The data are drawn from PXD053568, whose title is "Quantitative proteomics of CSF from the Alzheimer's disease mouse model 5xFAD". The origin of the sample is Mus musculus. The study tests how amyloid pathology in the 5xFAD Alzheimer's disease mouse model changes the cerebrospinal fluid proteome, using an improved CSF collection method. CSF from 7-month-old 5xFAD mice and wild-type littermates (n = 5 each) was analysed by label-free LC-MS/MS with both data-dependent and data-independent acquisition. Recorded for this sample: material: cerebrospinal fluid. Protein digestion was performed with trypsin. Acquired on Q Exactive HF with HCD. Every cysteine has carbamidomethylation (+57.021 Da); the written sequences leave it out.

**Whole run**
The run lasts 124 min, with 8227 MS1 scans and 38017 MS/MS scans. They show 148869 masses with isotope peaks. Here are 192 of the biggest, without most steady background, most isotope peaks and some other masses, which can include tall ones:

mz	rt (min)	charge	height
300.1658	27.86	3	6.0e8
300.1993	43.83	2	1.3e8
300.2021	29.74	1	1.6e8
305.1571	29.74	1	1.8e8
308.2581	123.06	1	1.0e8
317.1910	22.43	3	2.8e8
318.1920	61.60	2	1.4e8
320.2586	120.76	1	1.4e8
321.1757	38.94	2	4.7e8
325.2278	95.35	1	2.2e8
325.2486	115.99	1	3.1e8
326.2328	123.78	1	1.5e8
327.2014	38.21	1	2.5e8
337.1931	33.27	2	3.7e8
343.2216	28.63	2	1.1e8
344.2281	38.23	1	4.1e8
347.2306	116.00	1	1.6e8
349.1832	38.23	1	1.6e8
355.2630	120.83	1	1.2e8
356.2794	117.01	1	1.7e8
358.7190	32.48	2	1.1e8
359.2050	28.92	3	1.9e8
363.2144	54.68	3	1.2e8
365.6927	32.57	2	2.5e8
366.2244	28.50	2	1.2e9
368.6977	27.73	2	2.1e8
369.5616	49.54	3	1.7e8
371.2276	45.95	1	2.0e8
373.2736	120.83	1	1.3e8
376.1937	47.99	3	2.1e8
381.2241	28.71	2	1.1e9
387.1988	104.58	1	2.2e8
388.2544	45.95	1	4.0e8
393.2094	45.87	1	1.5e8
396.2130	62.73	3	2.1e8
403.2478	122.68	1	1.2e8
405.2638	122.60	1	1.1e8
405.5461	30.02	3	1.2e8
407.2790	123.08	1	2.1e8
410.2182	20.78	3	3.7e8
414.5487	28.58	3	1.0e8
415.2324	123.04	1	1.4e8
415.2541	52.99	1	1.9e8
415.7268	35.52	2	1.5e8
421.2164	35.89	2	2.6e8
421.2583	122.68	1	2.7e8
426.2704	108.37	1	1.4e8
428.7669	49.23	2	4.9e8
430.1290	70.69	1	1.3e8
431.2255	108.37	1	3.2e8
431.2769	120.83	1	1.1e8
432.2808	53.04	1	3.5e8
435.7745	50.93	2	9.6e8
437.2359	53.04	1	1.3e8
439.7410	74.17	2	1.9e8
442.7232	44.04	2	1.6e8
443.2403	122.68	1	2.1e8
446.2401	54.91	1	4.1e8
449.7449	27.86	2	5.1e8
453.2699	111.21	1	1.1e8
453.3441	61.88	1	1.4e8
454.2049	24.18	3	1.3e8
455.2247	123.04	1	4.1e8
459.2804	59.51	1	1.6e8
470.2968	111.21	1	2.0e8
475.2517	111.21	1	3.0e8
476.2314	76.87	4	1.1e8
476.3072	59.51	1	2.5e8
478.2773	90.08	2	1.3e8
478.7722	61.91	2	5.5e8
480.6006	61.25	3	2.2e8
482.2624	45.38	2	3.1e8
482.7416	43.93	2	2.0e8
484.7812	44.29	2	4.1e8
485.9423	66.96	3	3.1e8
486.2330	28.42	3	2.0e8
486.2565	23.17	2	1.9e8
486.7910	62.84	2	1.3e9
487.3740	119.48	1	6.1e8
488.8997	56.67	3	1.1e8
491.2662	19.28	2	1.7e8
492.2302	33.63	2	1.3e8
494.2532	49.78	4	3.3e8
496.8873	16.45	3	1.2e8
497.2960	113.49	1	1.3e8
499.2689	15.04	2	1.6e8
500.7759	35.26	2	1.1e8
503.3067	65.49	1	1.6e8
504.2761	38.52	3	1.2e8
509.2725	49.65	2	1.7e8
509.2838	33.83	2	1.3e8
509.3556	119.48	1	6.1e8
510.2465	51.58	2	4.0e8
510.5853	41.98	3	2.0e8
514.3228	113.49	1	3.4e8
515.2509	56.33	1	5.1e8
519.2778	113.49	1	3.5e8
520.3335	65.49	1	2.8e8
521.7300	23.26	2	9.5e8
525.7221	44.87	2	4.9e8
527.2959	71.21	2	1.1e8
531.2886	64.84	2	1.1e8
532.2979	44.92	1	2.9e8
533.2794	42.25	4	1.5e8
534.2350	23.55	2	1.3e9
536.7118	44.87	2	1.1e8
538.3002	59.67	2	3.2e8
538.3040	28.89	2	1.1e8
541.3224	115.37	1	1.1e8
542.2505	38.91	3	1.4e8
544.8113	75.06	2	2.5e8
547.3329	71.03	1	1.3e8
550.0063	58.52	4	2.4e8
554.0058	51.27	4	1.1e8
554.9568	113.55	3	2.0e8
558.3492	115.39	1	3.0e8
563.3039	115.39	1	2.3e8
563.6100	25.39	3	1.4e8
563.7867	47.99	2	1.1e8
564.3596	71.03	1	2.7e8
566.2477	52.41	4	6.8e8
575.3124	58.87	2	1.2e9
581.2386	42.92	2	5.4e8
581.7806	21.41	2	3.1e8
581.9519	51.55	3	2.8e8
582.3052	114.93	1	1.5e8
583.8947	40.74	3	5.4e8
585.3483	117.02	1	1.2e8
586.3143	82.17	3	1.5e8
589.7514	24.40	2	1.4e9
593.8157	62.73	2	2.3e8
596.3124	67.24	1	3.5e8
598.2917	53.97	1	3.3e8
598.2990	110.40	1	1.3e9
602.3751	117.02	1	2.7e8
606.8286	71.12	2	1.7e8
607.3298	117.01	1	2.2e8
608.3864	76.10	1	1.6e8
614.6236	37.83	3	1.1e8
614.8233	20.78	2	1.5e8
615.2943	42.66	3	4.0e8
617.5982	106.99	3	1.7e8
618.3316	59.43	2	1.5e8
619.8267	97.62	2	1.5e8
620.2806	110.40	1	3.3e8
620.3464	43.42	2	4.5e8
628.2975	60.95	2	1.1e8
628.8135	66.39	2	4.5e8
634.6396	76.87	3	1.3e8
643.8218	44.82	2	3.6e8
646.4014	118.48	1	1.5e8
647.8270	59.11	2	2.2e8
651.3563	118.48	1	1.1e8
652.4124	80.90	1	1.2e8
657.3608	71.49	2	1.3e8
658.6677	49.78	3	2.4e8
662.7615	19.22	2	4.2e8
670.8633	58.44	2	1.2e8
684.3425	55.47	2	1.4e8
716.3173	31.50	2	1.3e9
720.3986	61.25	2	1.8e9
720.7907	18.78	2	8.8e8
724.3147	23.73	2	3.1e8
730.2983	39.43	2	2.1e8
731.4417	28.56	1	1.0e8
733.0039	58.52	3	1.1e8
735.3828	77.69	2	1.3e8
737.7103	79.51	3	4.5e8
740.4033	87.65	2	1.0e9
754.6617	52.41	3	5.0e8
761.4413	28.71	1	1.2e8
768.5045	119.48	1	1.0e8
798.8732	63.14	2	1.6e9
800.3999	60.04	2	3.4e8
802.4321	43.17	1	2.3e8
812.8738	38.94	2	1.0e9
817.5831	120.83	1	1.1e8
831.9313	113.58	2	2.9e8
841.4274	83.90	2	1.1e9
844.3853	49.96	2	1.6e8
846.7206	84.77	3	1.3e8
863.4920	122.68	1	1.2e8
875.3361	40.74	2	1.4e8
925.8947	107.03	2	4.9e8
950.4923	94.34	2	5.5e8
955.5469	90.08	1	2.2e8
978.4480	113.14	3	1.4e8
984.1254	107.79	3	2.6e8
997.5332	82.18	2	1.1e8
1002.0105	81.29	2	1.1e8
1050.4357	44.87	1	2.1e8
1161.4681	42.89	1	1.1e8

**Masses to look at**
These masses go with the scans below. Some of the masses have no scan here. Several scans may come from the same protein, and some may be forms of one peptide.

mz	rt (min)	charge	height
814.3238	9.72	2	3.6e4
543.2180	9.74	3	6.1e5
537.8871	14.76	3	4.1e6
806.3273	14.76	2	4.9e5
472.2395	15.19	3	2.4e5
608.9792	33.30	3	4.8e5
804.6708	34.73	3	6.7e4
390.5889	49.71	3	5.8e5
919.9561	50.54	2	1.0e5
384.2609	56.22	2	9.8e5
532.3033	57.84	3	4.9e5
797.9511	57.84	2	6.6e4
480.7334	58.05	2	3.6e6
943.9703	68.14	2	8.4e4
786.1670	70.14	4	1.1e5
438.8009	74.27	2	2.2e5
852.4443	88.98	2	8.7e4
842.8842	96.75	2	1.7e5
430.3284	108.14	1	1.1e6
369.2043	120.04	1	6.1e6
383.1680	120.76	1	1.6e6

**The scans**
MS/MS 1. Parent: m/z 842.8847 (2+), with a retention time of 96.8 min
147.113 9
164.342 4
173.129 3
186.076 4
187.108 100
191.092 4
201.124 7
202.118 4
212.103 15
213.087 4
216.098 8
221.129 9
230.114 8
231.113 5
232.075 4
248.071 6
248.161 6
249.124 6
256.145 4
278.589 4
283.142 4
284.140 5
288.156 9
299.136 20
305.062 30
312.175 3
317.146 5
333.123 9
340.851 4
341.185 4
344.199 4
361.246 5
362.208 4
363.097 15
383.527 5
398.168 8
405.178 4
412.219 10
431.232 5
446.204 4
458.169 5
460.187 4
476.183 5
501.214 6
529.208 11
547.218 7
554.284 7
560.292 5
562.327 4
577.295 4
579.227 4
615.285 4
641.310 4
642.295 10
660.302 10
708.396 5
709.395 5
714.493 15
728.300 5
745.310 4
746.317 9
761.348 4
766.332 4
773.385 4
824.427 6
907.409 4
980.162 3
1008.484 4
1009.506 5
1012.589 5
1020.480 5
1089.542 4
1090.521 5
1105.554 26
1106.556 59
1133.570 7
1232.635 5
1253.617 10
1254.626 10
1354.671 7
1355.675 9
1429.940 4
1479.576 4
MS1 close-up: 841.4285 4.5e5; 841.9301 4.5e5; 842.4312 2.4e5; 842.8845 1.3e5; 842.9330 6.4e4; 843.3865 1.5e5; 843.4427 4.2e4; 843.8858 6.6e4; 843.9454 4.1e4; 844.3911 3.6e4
Best hit: SCDLALLETYCATPA
Certainty: almost certain, 99%
Alternative assignments: none
Source protein: Insulin-like growth factor 2 (Igf2, P09535)
Peak assignments: 187.108 y2; 248.071 b2; 288.156 y3; 333.123 CAT internal; 341.185 y4-18; 363.097 b3; 458.169 b4-18; 460.187 CDLA internal; 476.183 b4; 501.214 y5-18; 529.208 b5-18; 547.218 b5; 642.295 b6-18; 660.302 b6; 773.385 b7

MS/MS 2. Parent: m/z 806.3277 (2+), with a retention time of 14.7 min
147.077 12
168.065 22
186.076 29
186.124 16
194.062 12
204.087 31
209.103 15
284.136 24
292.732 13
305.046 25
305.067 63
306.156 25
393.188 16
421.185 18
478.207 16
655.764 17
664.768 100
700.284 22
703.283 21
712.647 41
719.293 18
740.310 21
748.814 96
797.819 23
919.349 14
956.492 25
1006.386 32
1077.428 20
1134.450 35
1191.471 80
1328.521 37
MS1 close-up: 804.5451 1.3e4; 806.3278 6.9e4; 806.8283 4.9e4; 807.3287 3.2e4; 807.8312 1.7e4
Best hit: DPAHGGASSEMSSNHQ
Certainty: almost certain, 99%
Alternative assignments: none
Source protein: Insulin-like growth factor 2 (Igf2, P09535)
Peak assignments: 147.077 y1; 209.103 AH internal; 284.136 y2; 306.156 PAH internal; 393.188 a4; 421.185 b4; 478.207 b5; 655.764 b14-18^2; 664.768 b14^2; 700.284 y14^2; 703.283 y6; 748.814 y15^2; 797.819 precursor-17^2; 1006.386 y9; 1077.428 y10; 1134.450 y11; 1191.471 y12; 1328.521 b14

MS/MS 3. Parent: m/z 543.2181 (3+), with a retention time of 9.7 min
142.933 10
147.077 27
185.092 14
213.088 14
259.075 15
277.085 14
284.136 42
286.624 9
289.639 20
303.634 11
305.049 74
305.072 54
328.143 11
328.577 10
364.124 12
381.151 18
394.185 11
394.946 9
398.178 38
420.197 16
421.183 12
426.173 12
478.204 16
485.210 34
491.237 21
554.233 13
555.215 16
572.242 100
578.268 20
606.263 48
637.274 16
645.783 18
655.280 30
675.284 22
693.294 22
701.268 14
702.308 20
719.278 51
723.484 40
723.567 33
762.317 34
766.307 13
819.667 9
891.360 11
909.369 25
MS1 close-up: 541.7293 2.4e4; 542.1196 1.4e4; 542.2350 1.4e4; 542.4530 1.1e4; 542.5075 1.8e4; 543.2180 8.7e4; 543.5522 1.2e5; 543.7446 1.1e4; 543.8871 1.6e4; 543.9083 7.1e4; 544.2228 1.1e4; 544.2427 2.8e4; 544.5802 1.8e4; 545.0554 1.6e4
Against scan 2, this peptide measures about 15.99 Da heavier. Recurring here: scan 2's b4, b5, y1 and y2. Shifted by that mass: scan 2's y6 to 719.278.
Best hit: DPAHGGASSEM(+15.99)SSNHQ
Certainty: almost certain, 99%
Alternative assignments: none
Source protein: Insulin-like growth factor 2 (Igf2, P09535)
Peak assignments: 147.077 y1; 185.092 a2; 213.088 b2; 259.075 EM(+15.99)-18 internal; 277.085 EM(+15.99) internal; 284.136 y2; 286.624 y5^2; 303.634 b7^2; 381.151 y3-17; 398.178 y3; 420.197 PAHGG internal; 421.183 b4; 426.173 SSNH internal; 478.204 b5; 485.210 y4; 491.237 PAHGGA internal; 554.233 y5-18; 555.215 y5-17; 572.242 y5; 578.268 a7; 606.263 b7; 655.280 y6-64; 675.284 b8-18; 693.294 b8; 701.268 y6-18; 719.278 y6; 762.317 b9-18; 891.360 b10-18; 909.369 b10

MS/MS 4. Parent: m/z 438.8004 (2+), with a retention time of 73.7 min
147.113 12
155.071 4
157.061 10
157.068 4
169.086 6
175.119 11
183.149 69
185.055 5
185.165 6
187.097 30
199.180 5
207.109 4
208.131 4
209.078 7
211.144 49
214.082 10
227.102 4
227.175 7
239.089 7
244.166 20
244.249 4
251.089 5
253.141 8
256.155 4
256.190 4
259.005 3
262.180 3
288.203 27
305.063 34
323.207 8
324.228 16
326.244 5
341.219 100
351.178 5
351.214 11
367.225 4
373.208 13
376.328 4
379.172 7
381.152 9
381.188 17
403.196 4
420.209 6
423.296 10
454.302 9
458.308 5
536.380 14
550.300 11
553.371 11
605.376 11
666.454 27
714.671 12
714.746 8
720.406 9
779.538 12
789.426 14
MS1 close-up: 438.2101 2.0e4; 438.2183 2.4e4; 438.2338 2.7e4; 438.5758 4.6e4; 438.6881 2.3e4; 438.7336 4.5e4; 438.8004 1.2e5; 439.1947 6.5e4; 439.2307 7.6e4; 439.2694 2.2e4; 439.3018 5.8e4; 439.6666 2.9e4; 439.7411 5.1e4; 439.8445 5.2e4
Best hit: PLIVLPPK
Certainty: almost certain, 99%
Alternative assignments: none
Source protein: Insulin-like growth factor 2 (Igf2, P09535)
Peak assignments: 147.113 y1; 183.149 a2; 199.180 LI-28 internal; 211.144 b2; 227.175 LI internal; 244.166 y2; 323.207 y3-18; 324.228 b3; 326.244 LIV internal; 341.219 y3; 423.296 b4; 454.302 y4; 536.380 b5; 553.371 y5; 666.454 y6; 779.538 y7

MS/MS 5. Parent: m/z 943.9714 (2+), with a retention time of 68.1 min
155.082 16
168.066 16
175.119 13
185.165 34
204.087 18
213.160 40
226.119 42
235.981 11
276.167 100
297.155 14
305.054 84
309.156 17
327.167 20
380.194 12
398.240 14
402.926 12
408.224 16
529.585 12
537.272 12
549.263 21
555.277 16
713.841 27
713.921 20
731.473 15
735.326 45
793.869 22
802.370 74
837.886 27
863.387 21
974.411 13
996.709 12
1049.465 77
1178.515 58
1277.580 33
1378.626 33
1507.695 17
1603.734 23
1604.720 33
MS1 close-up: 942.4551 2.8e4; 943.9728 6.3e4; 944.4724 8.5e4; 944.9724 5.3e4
Best hit: LVAPGATVEWQGETGDTR
Certainty: almost certain, 99%
Alternative assignments: none
Source protein: A disintegrin and metalloproteinase with thrombospondin motifs 2 (Adamts2, Q8C9W3)
Peak assignments: 155.082 PG internal; 175.119 y1; 185.165 a2; 213.160 b2; 226.119 APG internal; 276.167 y2; 297.155 APGA internal; 327.167 PGAT internal; 549.263 y5; 555.277 PGATVE internal; 735.326 y7; 802.370 y15^2; 837.886 y16^2; 863.387 y8; 1049.465 y9; 1178.515 y10; 1277.580 y11; 1378.626 y12; 1603.734 y15

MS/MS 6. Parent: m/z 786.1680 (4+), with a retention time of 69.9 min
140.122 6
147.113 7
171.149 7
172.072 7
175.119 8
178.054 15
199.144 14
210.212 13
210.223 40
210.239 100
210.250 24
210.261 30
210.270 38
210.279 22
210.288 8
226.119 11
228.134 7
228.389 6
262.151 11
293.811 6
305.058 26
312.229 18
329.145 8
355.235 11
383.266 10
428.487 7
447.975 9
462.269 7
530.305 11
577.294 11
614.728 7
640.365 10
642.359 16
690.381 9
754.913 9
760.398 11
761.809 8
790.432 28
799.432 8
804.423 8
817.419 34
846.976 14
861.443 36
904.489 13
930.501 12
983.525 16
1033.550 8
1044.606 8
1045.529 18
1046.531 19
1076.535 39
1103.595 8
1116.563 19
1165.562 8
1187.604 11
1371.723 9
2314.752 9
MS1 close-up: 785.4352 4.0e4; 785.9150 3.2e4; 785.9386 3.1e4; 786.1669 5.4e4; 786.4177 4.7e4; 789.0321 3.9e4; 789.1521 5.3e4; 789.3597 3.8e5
Best hit: RPPTPKPPPVSEPQALDTGVSQGNLDSLSR with an M+1 precursor
Certainty: highly likely, 90%
Alternative assignments: none
Source protein: A disintegrin and metalloproteinase with thrombospondin motifs 2 (Adamts2, Q8C9W3)
Peak assignments: 175.119 y1; 262.151 y2; 462.269 y4; 577.294 y5; 642.359 b12^2; 690.381 y6; 754.913 b14^2; 790.432 b15^2; 804.423 y7; 846.976 b16^2; 861.443 y8; 904.489 b17^2; 983.525 b19^2; 1076.535 y10

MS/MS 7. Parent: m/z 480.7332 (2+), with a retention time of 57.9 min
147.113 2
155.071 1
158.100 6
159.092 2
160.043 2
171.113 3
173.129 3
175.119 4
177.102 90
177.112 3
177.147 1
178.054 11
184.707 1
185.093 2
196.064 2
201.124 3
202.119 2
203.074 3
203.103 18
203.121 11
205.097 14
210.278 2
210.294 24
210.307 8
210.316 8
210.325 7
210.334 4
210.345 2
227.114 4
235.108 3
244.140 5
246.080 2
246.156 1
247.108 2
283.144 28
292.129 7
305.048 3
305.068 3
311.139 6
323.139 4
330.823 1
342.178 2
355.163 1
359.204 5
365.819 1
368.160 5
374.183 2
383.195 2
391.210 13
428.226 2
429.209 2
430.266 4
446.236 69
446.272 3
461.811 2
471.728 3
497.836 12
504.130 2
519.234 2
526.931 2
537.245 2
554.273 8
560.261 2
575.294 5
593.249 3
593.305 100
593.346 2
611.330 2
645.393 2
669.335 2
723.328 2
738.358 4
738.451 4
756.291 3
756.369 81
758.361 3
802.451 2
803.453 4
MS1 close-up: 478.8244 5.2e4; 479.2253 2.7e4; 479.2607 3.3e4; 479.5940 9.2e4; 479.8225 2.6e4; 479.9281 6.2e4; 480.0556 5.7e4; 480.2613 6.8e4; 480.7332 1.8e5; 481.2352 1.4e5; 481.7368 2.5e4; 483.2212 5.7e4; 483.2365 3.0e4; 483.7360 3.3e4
Best hit: GFYFSRPS
Certainty: almost certain, 99%
Alternative assignments: none
Source protein: Insulin-like growth factor 2 (Igf2, P09535)
Peak assignments: 177.102 a2; 185.093 y2-18; 203.103 y2; 205.097 b2; 235.108 FS internal; 244.140 SR internal; 283.144 FY-28 internal; 311.139 FY internal; 342.178 y3-17; 359.204 y3; 368.160 b3; 391.210 FSR internal; 428.226 y4-18; 429.209 y4-17; 446.236 y4; 471.728 precursor-18^2; 554.273 YFSR internal; 575.294 y5-18; 593.305 y5; 738.358 y6-18; 756.369 y6; 758.361 b6

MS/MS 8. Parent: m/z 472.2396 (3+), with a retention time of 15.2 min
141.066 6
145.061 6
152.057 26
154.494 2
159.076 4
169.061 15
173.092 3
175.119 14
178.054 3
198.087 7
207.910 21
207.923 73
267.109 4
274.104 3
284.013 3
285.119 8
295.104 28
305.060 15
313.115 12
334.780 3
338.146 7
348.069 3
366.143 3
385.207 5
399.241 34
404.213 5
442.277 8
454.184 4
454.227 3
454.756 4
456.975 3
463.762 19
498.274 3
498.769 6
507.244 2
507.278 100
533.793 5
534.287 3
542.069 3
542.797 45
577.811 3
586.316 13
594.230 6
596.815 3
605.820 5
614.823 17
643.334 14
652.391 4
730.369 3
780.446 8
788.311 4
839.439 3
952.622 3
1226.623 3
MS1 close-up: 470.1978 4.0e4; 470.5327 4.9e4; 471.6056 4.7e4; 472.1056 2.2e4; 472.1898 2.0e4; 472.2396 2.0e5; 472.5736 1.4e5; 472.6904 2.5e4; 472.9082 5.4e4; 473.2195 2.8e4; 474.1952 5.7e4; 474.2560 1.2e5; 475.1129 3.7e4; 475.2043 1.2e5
Best hit: EGGSASEGAARPVAR
Certainty: almost certain, 99%
Alternative assignments: none
Source protein: Macrophage colony-stimulating factor 1 (Csf1, P07141)
Peak assignments: 145.061 GS internal; 159.076 a2; 169.061 b2-18; 175.119 y1; 274.104 SEG internal; 313.115 b4-18; 399.241 y8^2; 442.277 y4; 454.756 y9-18^2; 463.762 y9^2; 498.274 y10-18^2; 498.769 y10-17^2; 507.278 y10^2; 533.793 y11-18^2; 534.287 y11-17^2; 542.797 y11^2; 586.316 y12^2; 605.820 y13-18^2; 614.823 y13^2; 643.334 y14^2; 652.391 y6-17; 780.446 y8-17

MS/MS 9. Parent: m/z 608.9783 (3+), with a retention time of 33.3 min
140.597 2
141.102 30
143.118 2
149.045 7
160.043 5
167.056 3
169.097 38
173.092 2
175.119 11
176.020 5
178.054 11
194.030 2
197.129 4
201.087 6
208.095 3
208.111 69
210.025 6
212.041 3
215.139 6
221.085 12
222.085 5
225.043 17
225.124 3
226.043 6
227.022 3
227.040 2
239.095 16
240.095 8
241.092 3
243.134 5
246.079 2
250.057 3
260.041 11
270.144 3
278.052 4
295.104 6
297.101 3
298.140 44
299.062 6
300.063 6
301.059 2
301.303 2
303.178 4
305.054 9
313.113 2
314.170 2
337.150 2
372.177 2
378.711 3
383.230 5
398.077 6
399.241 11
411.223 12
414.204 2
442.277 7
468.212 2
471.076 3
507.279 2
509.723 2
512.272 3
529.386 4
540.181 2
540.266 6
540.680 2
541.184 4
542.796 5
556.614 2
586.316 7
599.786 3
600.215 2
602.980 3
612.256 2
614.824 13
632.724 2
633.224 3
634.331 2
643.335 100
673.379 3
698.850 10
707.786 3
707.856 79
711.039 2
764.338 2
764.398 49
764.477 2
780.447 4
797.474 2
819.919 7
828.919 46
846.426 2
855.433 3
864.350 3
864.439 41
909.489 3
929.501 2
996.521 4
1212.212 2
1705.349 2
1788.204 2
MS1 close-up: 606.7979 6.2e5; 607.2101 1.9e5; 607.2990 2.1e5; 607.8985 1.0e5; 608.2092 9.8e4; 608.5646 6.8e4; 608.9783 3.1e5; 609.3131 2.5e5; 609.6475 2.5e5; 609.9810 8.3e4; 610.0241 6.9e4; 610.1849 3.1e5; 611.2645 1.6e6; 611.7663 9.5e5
Compared with scan 8, the neutral mass is about 410.22 Da heavier. Shared peaks include that scan's y1, y4, y8^2, y10^2, y11^2, y12^2, y13^2 and y14^2.
Best hit: PAELEGGSASEGAARPVAR
Certainty: almost certain, 99%
Alternative assignments: none
Source protein: Macrophage colony-stimulating factor 1 (Csf1, P07141)
Peak assignments: 141.102 a2; 169.097 b2; 173.092 AE-28 internal; 175.119 y1; 197.129 PV internal; 201.087 AE internal; 215.139 EL-28 internal; 225.124 EL-18 internal; 243.134 EL internal; 270.144 a3; 298.140 b3; 314.170 AEL internal; 372.177 ELE internal; 383.230 a4; 399.241 y8^2; 411.223 b4; 442.277 y4; 507.279 y10^2; 512.272 a5; 540.266 b5; 542.796 y11^2; 586.316 y12^2; 602.980 precursor-18^3; 614.824 y13^2; 634.331 y14-18^2; 643.335 y14^2; 698.850 y15-18^2; 707.856 y15^2; 764.398 y16^2; 780.447 y8-17; 797.474 y8; 819.919 y17-18^2; 828.919 y17^2; 855.433 y18-18^2; 864.439 y18^2; 909.489 y9-17; 996.521 y10-17

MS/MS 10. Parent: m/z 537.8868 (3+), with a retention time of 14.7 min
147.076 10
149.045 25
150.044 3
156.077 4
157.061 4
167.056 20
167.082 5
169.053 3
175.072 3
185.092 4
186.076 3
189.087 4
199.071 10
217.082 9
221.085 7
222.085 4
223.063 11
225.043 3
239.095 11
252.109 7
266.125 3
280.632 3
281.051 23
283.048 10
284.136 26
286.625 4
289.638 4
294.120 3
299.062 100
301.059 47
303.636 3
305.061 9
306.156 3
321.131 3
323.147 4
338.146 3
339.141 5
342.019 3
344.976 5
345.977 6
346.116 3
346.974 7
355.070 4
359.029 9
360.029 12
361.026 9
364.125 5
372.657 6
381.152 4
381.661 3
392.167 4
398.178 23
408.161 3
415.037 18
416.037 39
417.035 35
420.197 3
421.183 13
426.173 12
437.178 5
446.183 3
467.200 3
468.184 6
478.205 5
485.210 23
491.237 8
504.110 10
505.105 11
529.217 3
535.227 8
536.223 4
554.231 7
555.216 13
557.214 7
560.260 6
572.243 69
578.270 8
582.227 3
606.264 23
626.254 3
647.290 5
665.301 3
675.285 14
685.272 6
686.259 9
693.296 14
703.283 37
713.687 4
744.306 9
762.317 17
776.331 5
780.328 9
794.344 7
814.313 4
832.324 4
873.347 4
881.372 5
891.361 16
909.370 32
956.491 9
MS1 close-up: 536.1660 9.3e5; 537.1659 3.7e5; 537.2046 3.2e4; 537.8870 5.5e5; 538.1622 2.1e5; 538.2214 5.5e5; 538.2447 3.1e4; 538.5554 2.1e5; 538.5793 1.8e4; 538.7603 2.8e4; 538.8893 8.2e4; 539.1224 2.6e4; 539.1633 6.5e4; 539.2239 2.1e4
The same neutral mass as scan 2, at another charge and at about the same time. Recurring here: that scan's b4, b5, y1, y2 and y6.
Best hit: DPAHGGASSEMSSNHQ
Certainty: almost certain, 99%
Alternative assignments: none
Source protein: Insulin-like growth factor 2 (Igf2, P09535)
Peak assignments: 147.076 y1; 185.092 a2; 252.109 HGG internal; 266.125 y2-18; 284.136 y2; 286.625 y5^2; 303.636 b7^2; 306.156 PAH internal; 321.131 SNH-18 internal; 323.147 AHGG internal; 338.146 b8-18^2; 339.141 SNH internal; 381.152 y3-17; 381.661 b9-18^2; 398.178 y3; 420.197 PAHGG internal; 421.183 b4; 426.173 SSNH internal; 446.183 b10-18^2; 467.200 y4-18; 468.184 y4-17; 478.205 b5; 485.210 y4; 491.237 PAHGGA internal; 535.227 b6; 554.231 y5-18; 555.216 y5-17; 572.243 y5; 578.270 a7; 606.264 b7; 665.301 a8; 675.285 b8-18; 685.272 y6-18; 686.259 y6-17; 693.296 b8; 703.283 y6; 762.317 b9-18; 780.328 b9; 814.313 y7-18; 832.324 y7; 881.372 a10; 891.361 b10-18; 909.370 b10

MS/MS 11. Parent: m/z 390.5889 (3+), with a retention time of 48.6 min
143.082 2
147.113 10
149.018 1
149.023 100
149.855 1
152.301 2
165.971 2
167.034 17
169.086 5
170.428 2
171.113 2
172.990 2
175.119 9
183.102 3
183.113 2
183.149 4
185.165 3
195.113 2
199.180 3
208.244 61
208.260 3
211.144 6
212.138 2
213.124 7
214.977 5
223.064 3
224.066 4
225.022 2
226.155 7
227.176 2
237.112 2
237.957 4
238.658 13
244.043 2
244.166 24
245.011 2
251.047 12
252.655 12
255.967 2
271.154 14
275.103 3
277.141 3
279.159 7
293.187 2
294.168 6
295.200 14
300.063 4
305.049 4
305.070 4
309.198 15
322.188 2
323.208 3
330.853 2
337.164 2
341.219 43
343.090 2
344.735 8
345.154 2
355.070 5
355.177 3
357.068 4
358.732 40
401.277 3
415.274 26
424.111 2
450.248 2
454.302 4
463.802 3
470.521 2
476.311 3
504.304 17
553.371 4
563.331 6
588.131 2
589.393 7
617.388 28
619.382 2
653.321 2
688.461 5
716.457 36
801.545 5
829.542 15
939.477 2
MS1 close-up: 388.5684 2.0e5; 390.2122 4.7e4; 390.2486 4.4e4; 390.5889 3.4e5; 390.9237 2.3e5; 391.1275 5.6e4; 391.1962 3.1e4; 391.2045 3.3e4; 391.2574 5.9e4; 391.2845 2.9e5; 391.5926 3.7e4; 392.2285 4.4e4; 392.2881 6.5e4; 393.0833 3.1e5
Compared with scan 4, the neutral mass is about 293.16 Da heavier. Shared peaks include scan 4's y1, y2, y3, y4 and y5. Shifted by that mass: that scan's b2 to 504.304 (b4 here), b3 to 617.388 (b5 here), b4 to 716.457 (b6 here), b5 to 829.542 (b7 here).
Best hit: HRPLIVLPPK
Certainty: almost certain, 99%
Alternative assignments: none
Source protein: Insulin-like growth factor 2 (Igf2, P09535)
Peak assignments: 147.113 y1; 171.113 y3^2; 183.149 PL-28 internal; 195.113 PP internal; 199.180 LI-28 internal; 211.144 PL internal; 226.155 y2-18; 227.176 LI internal; 244.166 y2; 252.655 b4^2; 277.141 b2-17; 294.168 b2; 309.198 b5^2; 323.208 y3-18; 341.219 y3; 358.732 b6^2; 415.274 b7^2; 454.302 y4; 463.802 b8^2; 476.311 a4; 504.304 b4; 553.371 y5; 589.393 a5; 617.388 b5; 688.461 a6; 716.457 b6; 801.545 a7; 829.542 b7

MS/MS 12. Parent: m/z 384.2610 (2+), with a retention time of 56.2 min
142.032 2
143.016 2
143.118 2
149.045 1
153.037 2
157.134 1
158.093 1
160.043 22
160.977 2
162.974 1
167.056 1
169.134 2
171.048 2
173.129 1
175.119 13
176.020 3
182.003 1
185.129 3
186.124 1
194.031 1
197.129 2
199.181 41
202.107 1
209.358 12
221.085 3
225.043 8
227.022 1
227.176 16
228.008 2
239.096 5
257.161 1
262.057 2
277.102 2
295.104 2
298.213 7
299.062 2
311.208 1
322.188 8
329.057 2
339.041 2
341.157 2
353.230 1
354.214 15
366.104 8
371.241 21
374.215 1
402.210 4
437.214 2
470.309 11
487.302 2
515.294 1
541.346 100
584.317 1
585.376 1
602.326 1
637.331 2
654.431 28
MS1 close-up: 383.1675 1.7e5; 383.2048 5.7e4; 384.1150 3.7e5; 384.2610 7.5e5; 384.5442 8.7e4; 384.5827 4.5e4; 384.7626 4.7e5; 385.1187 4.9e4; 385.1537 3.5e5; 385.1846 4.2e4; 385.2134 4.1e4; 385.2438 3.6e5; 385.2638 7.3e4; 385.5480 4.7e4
Best hit: ILAVPVR
Certainty: almost certain, 99%
Alternative assignments: none
Source protein: A disintegrin and metalloproteinase with thrombospondin motifs 2 (Adamts2, Q8C9W3)
Peak assignments: 157.134 LA-28 internal; 158.093 y1-17; 169.134 VP-28 internal; 175.119 y1; 185.129 LA internal; 197.129 VP internal; 199.181 a2; 227.176 b2; 257.161 y2-17; 298.213 b3; 353.230 y3-18; 354.214 y3-17; 371.241 y3; 470.309 y4; 541.346 y5; 654.431 y6

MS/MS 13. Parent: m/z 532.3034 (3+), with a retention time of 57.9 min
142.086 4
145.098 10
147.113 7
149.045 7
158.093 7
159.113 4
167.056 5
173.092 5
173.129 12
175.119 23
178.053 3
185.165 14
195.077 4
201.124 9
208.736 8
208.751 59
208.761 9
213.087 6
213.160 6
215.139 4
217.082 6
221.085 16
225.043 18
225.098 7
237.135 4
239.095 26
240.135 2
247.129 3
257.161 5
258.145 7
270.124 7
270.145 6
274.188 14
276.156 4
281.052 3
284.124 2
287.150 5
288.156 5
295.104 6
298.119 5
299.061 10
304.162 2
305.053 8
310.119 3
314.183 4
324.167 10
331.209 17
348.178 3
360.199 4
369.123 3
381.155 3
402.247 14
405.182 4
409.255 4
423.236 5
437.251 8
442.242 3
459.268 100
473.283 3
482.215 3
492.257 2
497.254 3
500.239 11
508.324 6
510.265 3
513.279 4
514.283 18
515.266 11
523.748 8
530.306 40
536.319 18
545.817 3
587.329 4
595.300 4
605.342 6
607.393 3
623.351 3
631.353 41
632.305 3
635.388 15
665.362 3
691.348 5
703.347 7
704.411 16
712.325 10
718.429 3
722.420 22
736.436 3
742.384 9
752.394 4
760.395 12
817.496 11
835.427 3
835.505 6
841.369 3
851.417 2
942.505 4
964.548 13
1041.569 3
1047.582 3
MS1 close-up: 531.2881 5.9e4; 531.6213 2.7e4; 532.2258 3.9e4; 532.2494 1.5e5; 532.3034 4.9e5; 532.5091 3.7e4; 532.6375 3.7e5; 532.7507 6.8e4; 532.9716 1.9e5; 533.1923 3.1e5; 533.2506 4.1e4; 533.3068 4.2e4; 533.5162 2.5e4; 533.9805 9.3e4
Best hit: LVSHVVSLETAGAGVR
Certainty: almost certain, 99%
Alternative assignments: none
Source protein: A disintegrin and metalloproteinase with thrombospondin motifs 2 (Adamts2, Q8C9W3)
Peak assignments: 145.098 TA-28 internal; 158.093 y1-17; 173.092 TA internal; 173.129 SL-28 internal; 175.119 y1; 185.165 a2; 201.124 SL internal; 213.160 b2; 225.098 SH internal; 237.135 HV internal; 257.161 y2-17; 274.188 y2; 314.183 y3-17; 324.167 VSH internal; 331.209 y3; 402.247 y4; 409.255 b8-18^2; 423.236 VSHV internal; 437.251 b4; 442.242 y5-17; 459.268 y5; 508.324 a5; 513.279 y6-17; 530.306 y6; 536.319 b5; 607.393 a6; 631.353 y7; 635.388 b6; 704.411 b7-18; 722.420 b7; 742.384 y8-18; 760.395 y8; 817.496 b8-18; 835.505 b8; 942.505 y10-18; 964.548 b9; 1041.569 y11-18; 1047.582 b10-18

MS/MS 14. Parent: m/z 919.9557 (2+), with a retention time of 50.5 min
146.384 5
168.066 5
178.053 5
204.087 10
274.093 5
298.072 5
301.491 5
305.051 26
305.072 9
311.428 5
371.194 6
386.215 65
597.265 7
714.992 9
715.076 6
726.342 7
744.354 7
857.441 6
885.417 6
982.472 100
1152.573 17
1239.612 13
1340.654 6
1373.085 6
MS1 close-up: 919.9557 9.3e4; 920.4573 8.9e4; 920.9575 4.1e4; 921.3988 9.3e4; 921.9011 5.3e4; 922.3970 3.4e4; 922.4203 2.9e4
Best hit: AALDQTSGLPGGAAQDPGGR
Certainty: highly likely, 90%
Alternative assignments: none
Source protein: A disintegrin and metalloproteinase with thrombospondin motifs 2 (Adamts2, Q8C9W3)
Peak assignments: 371.194 b4; 386.215 y4; 726.342 b8-18; 744.354 b8; 857.441 b9; 885.417 y10; 982.472 y11; 1152.573 y13; 1239.612 y14; 1340.654 y15

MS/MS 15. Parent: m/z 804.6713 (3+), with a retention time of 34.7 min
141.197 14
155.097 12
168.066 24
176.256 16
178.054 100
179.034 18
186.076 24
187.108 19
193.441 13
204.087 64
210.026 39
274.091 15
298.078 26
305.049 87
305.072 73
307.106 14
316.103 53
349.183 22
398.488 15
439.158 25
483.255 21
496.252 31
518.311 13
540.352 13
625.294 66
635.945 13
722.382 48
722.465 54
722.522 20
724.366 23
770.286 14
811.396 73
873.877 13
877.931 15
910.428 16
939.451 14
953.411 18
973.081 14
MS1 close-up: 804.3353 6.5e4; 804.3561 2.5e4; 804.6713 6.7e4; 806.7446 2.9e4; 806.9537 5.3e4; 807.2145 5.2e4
Best hit: GDHEPTSTQDSDDSQSVEFSSR with an M+1 precursor
Certainty: highly likely, 90%
Alternative assignments: none
Source protein: Dentin matrix acidic phosphoprotein 1 (Dmp1, O55188)
Peak assignments: 349.183 y3; 439.158 b4; 496.252 y4; 625.294 y5; 724.366 y6; 811.396 y7; 939.451 y8

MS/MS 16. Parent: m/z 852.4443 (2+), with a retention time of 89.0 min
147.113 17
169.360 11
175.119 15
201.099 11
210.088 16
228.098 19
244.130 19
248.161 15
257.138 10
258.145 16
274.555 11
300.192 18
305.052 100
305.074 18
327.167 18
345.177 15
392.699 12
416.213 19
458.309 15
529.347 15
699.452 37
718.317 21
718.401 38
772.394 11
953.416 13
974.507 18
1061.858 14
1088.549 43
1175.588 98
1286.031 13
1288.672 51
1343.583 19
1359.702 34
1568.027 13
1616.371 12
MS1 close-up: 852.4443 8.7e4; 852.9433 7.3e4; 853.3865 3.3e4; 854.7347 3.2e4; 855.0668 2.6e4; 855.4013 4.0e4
Best hit: ASSVALSNCDGLAGLIR
Certainty: almost certain, 99%
Alternative assignments: none
Source protein: A disintegrin and metalloproteinase with thrombospondin motifs 2 (Adamts2, Q8C9W3)
Peak assignments: 175.119 y1; 228.098 b3-18; 258.145 SVA internal; 327.167 b4-18; 345.177 b4; 416.213 b5; 458.309 y4; 529.347 y5; 699.452 y7; 974.507 y9; 1088.549 y10; 1175.588 y11; 1288.672 y12; 1359.702 y13

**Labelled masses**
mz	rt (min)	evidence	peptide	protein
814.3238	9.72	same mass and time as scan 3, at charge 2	DPAHGGASSEM(+15.99)SSNHQ	Igf2
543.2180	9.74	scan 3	DPAHGGASSEM(+15.99)SSNHQ	Igf2
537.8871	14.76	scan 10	DPAHGGASSEMSSNHQ	Igf2
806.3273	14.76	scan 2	DPAHGGASSEMSSNHQ	Igf2
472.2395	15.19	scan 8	EGGSASEGAARPVAR	Csf1
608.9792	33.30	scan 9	PAELEGGSASEGAARPVAR	Csf1
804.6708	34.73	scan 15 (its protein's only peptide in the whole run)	GDHEPTSTQDSDDSQSVEFSSR with an M+1 precursor	Dmp1 (rests on one peptide)
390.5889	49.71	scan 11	HRPLIVLPPK	Igf2
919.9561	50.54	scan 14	AALDQTSGLPGGAAQDPGGR	Adamts2
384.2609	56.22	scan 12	ILAVPVR	Adamts2
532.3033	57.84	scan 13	LVSHVVSLETAGAGVR	Adamts2
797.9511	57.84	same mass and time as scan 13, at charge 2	LVSHVVSLETAGAGVR	Adamts2
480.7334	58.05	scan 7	GFYFSRPS	Igf2
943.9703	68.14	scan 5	LVAPGATVEWQGETGDTR	Adamts2
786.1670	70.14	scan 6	RPPTPKPPPVSEPQALDTGVSQGNLDSLSR with an M+1 precursor	Adamts2
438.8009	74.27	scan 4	PLIVLPPK	Igf2
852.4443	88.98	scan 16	ASSVALSNCDGLAGLIR	Adamts2
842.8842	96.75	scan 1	SCDLALLETYCATPA	Igf2
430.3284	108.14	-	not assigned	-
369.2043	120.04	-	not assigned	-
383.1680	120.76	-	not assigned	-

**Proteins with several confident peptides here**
- Scans 1, 2, 3, 4, 7, 10 and 11: 5 peptides of Insulin-like growth factor 2 (Igf2, P09535). These scans cover residues 49-56, 74-88 and 155-180 of its 180 residues.
- Scans 5, 6, 12, 13, 14 and 16: 6 peptides of A disintegrin and metalloproteinase with thrombospondin motifs 2 (Adamts2, Q8C9W3). These scans cover residues 56-62, 69-84, 88-107, 129-146, 166-182 and 213-242 of its 1213 residues.
- Scans 8 and 9: 2 peptides of Macrophage colony-stimulating factor 1 (Csf1, P07141). These scans cover residues 449-467 of its 552 residues.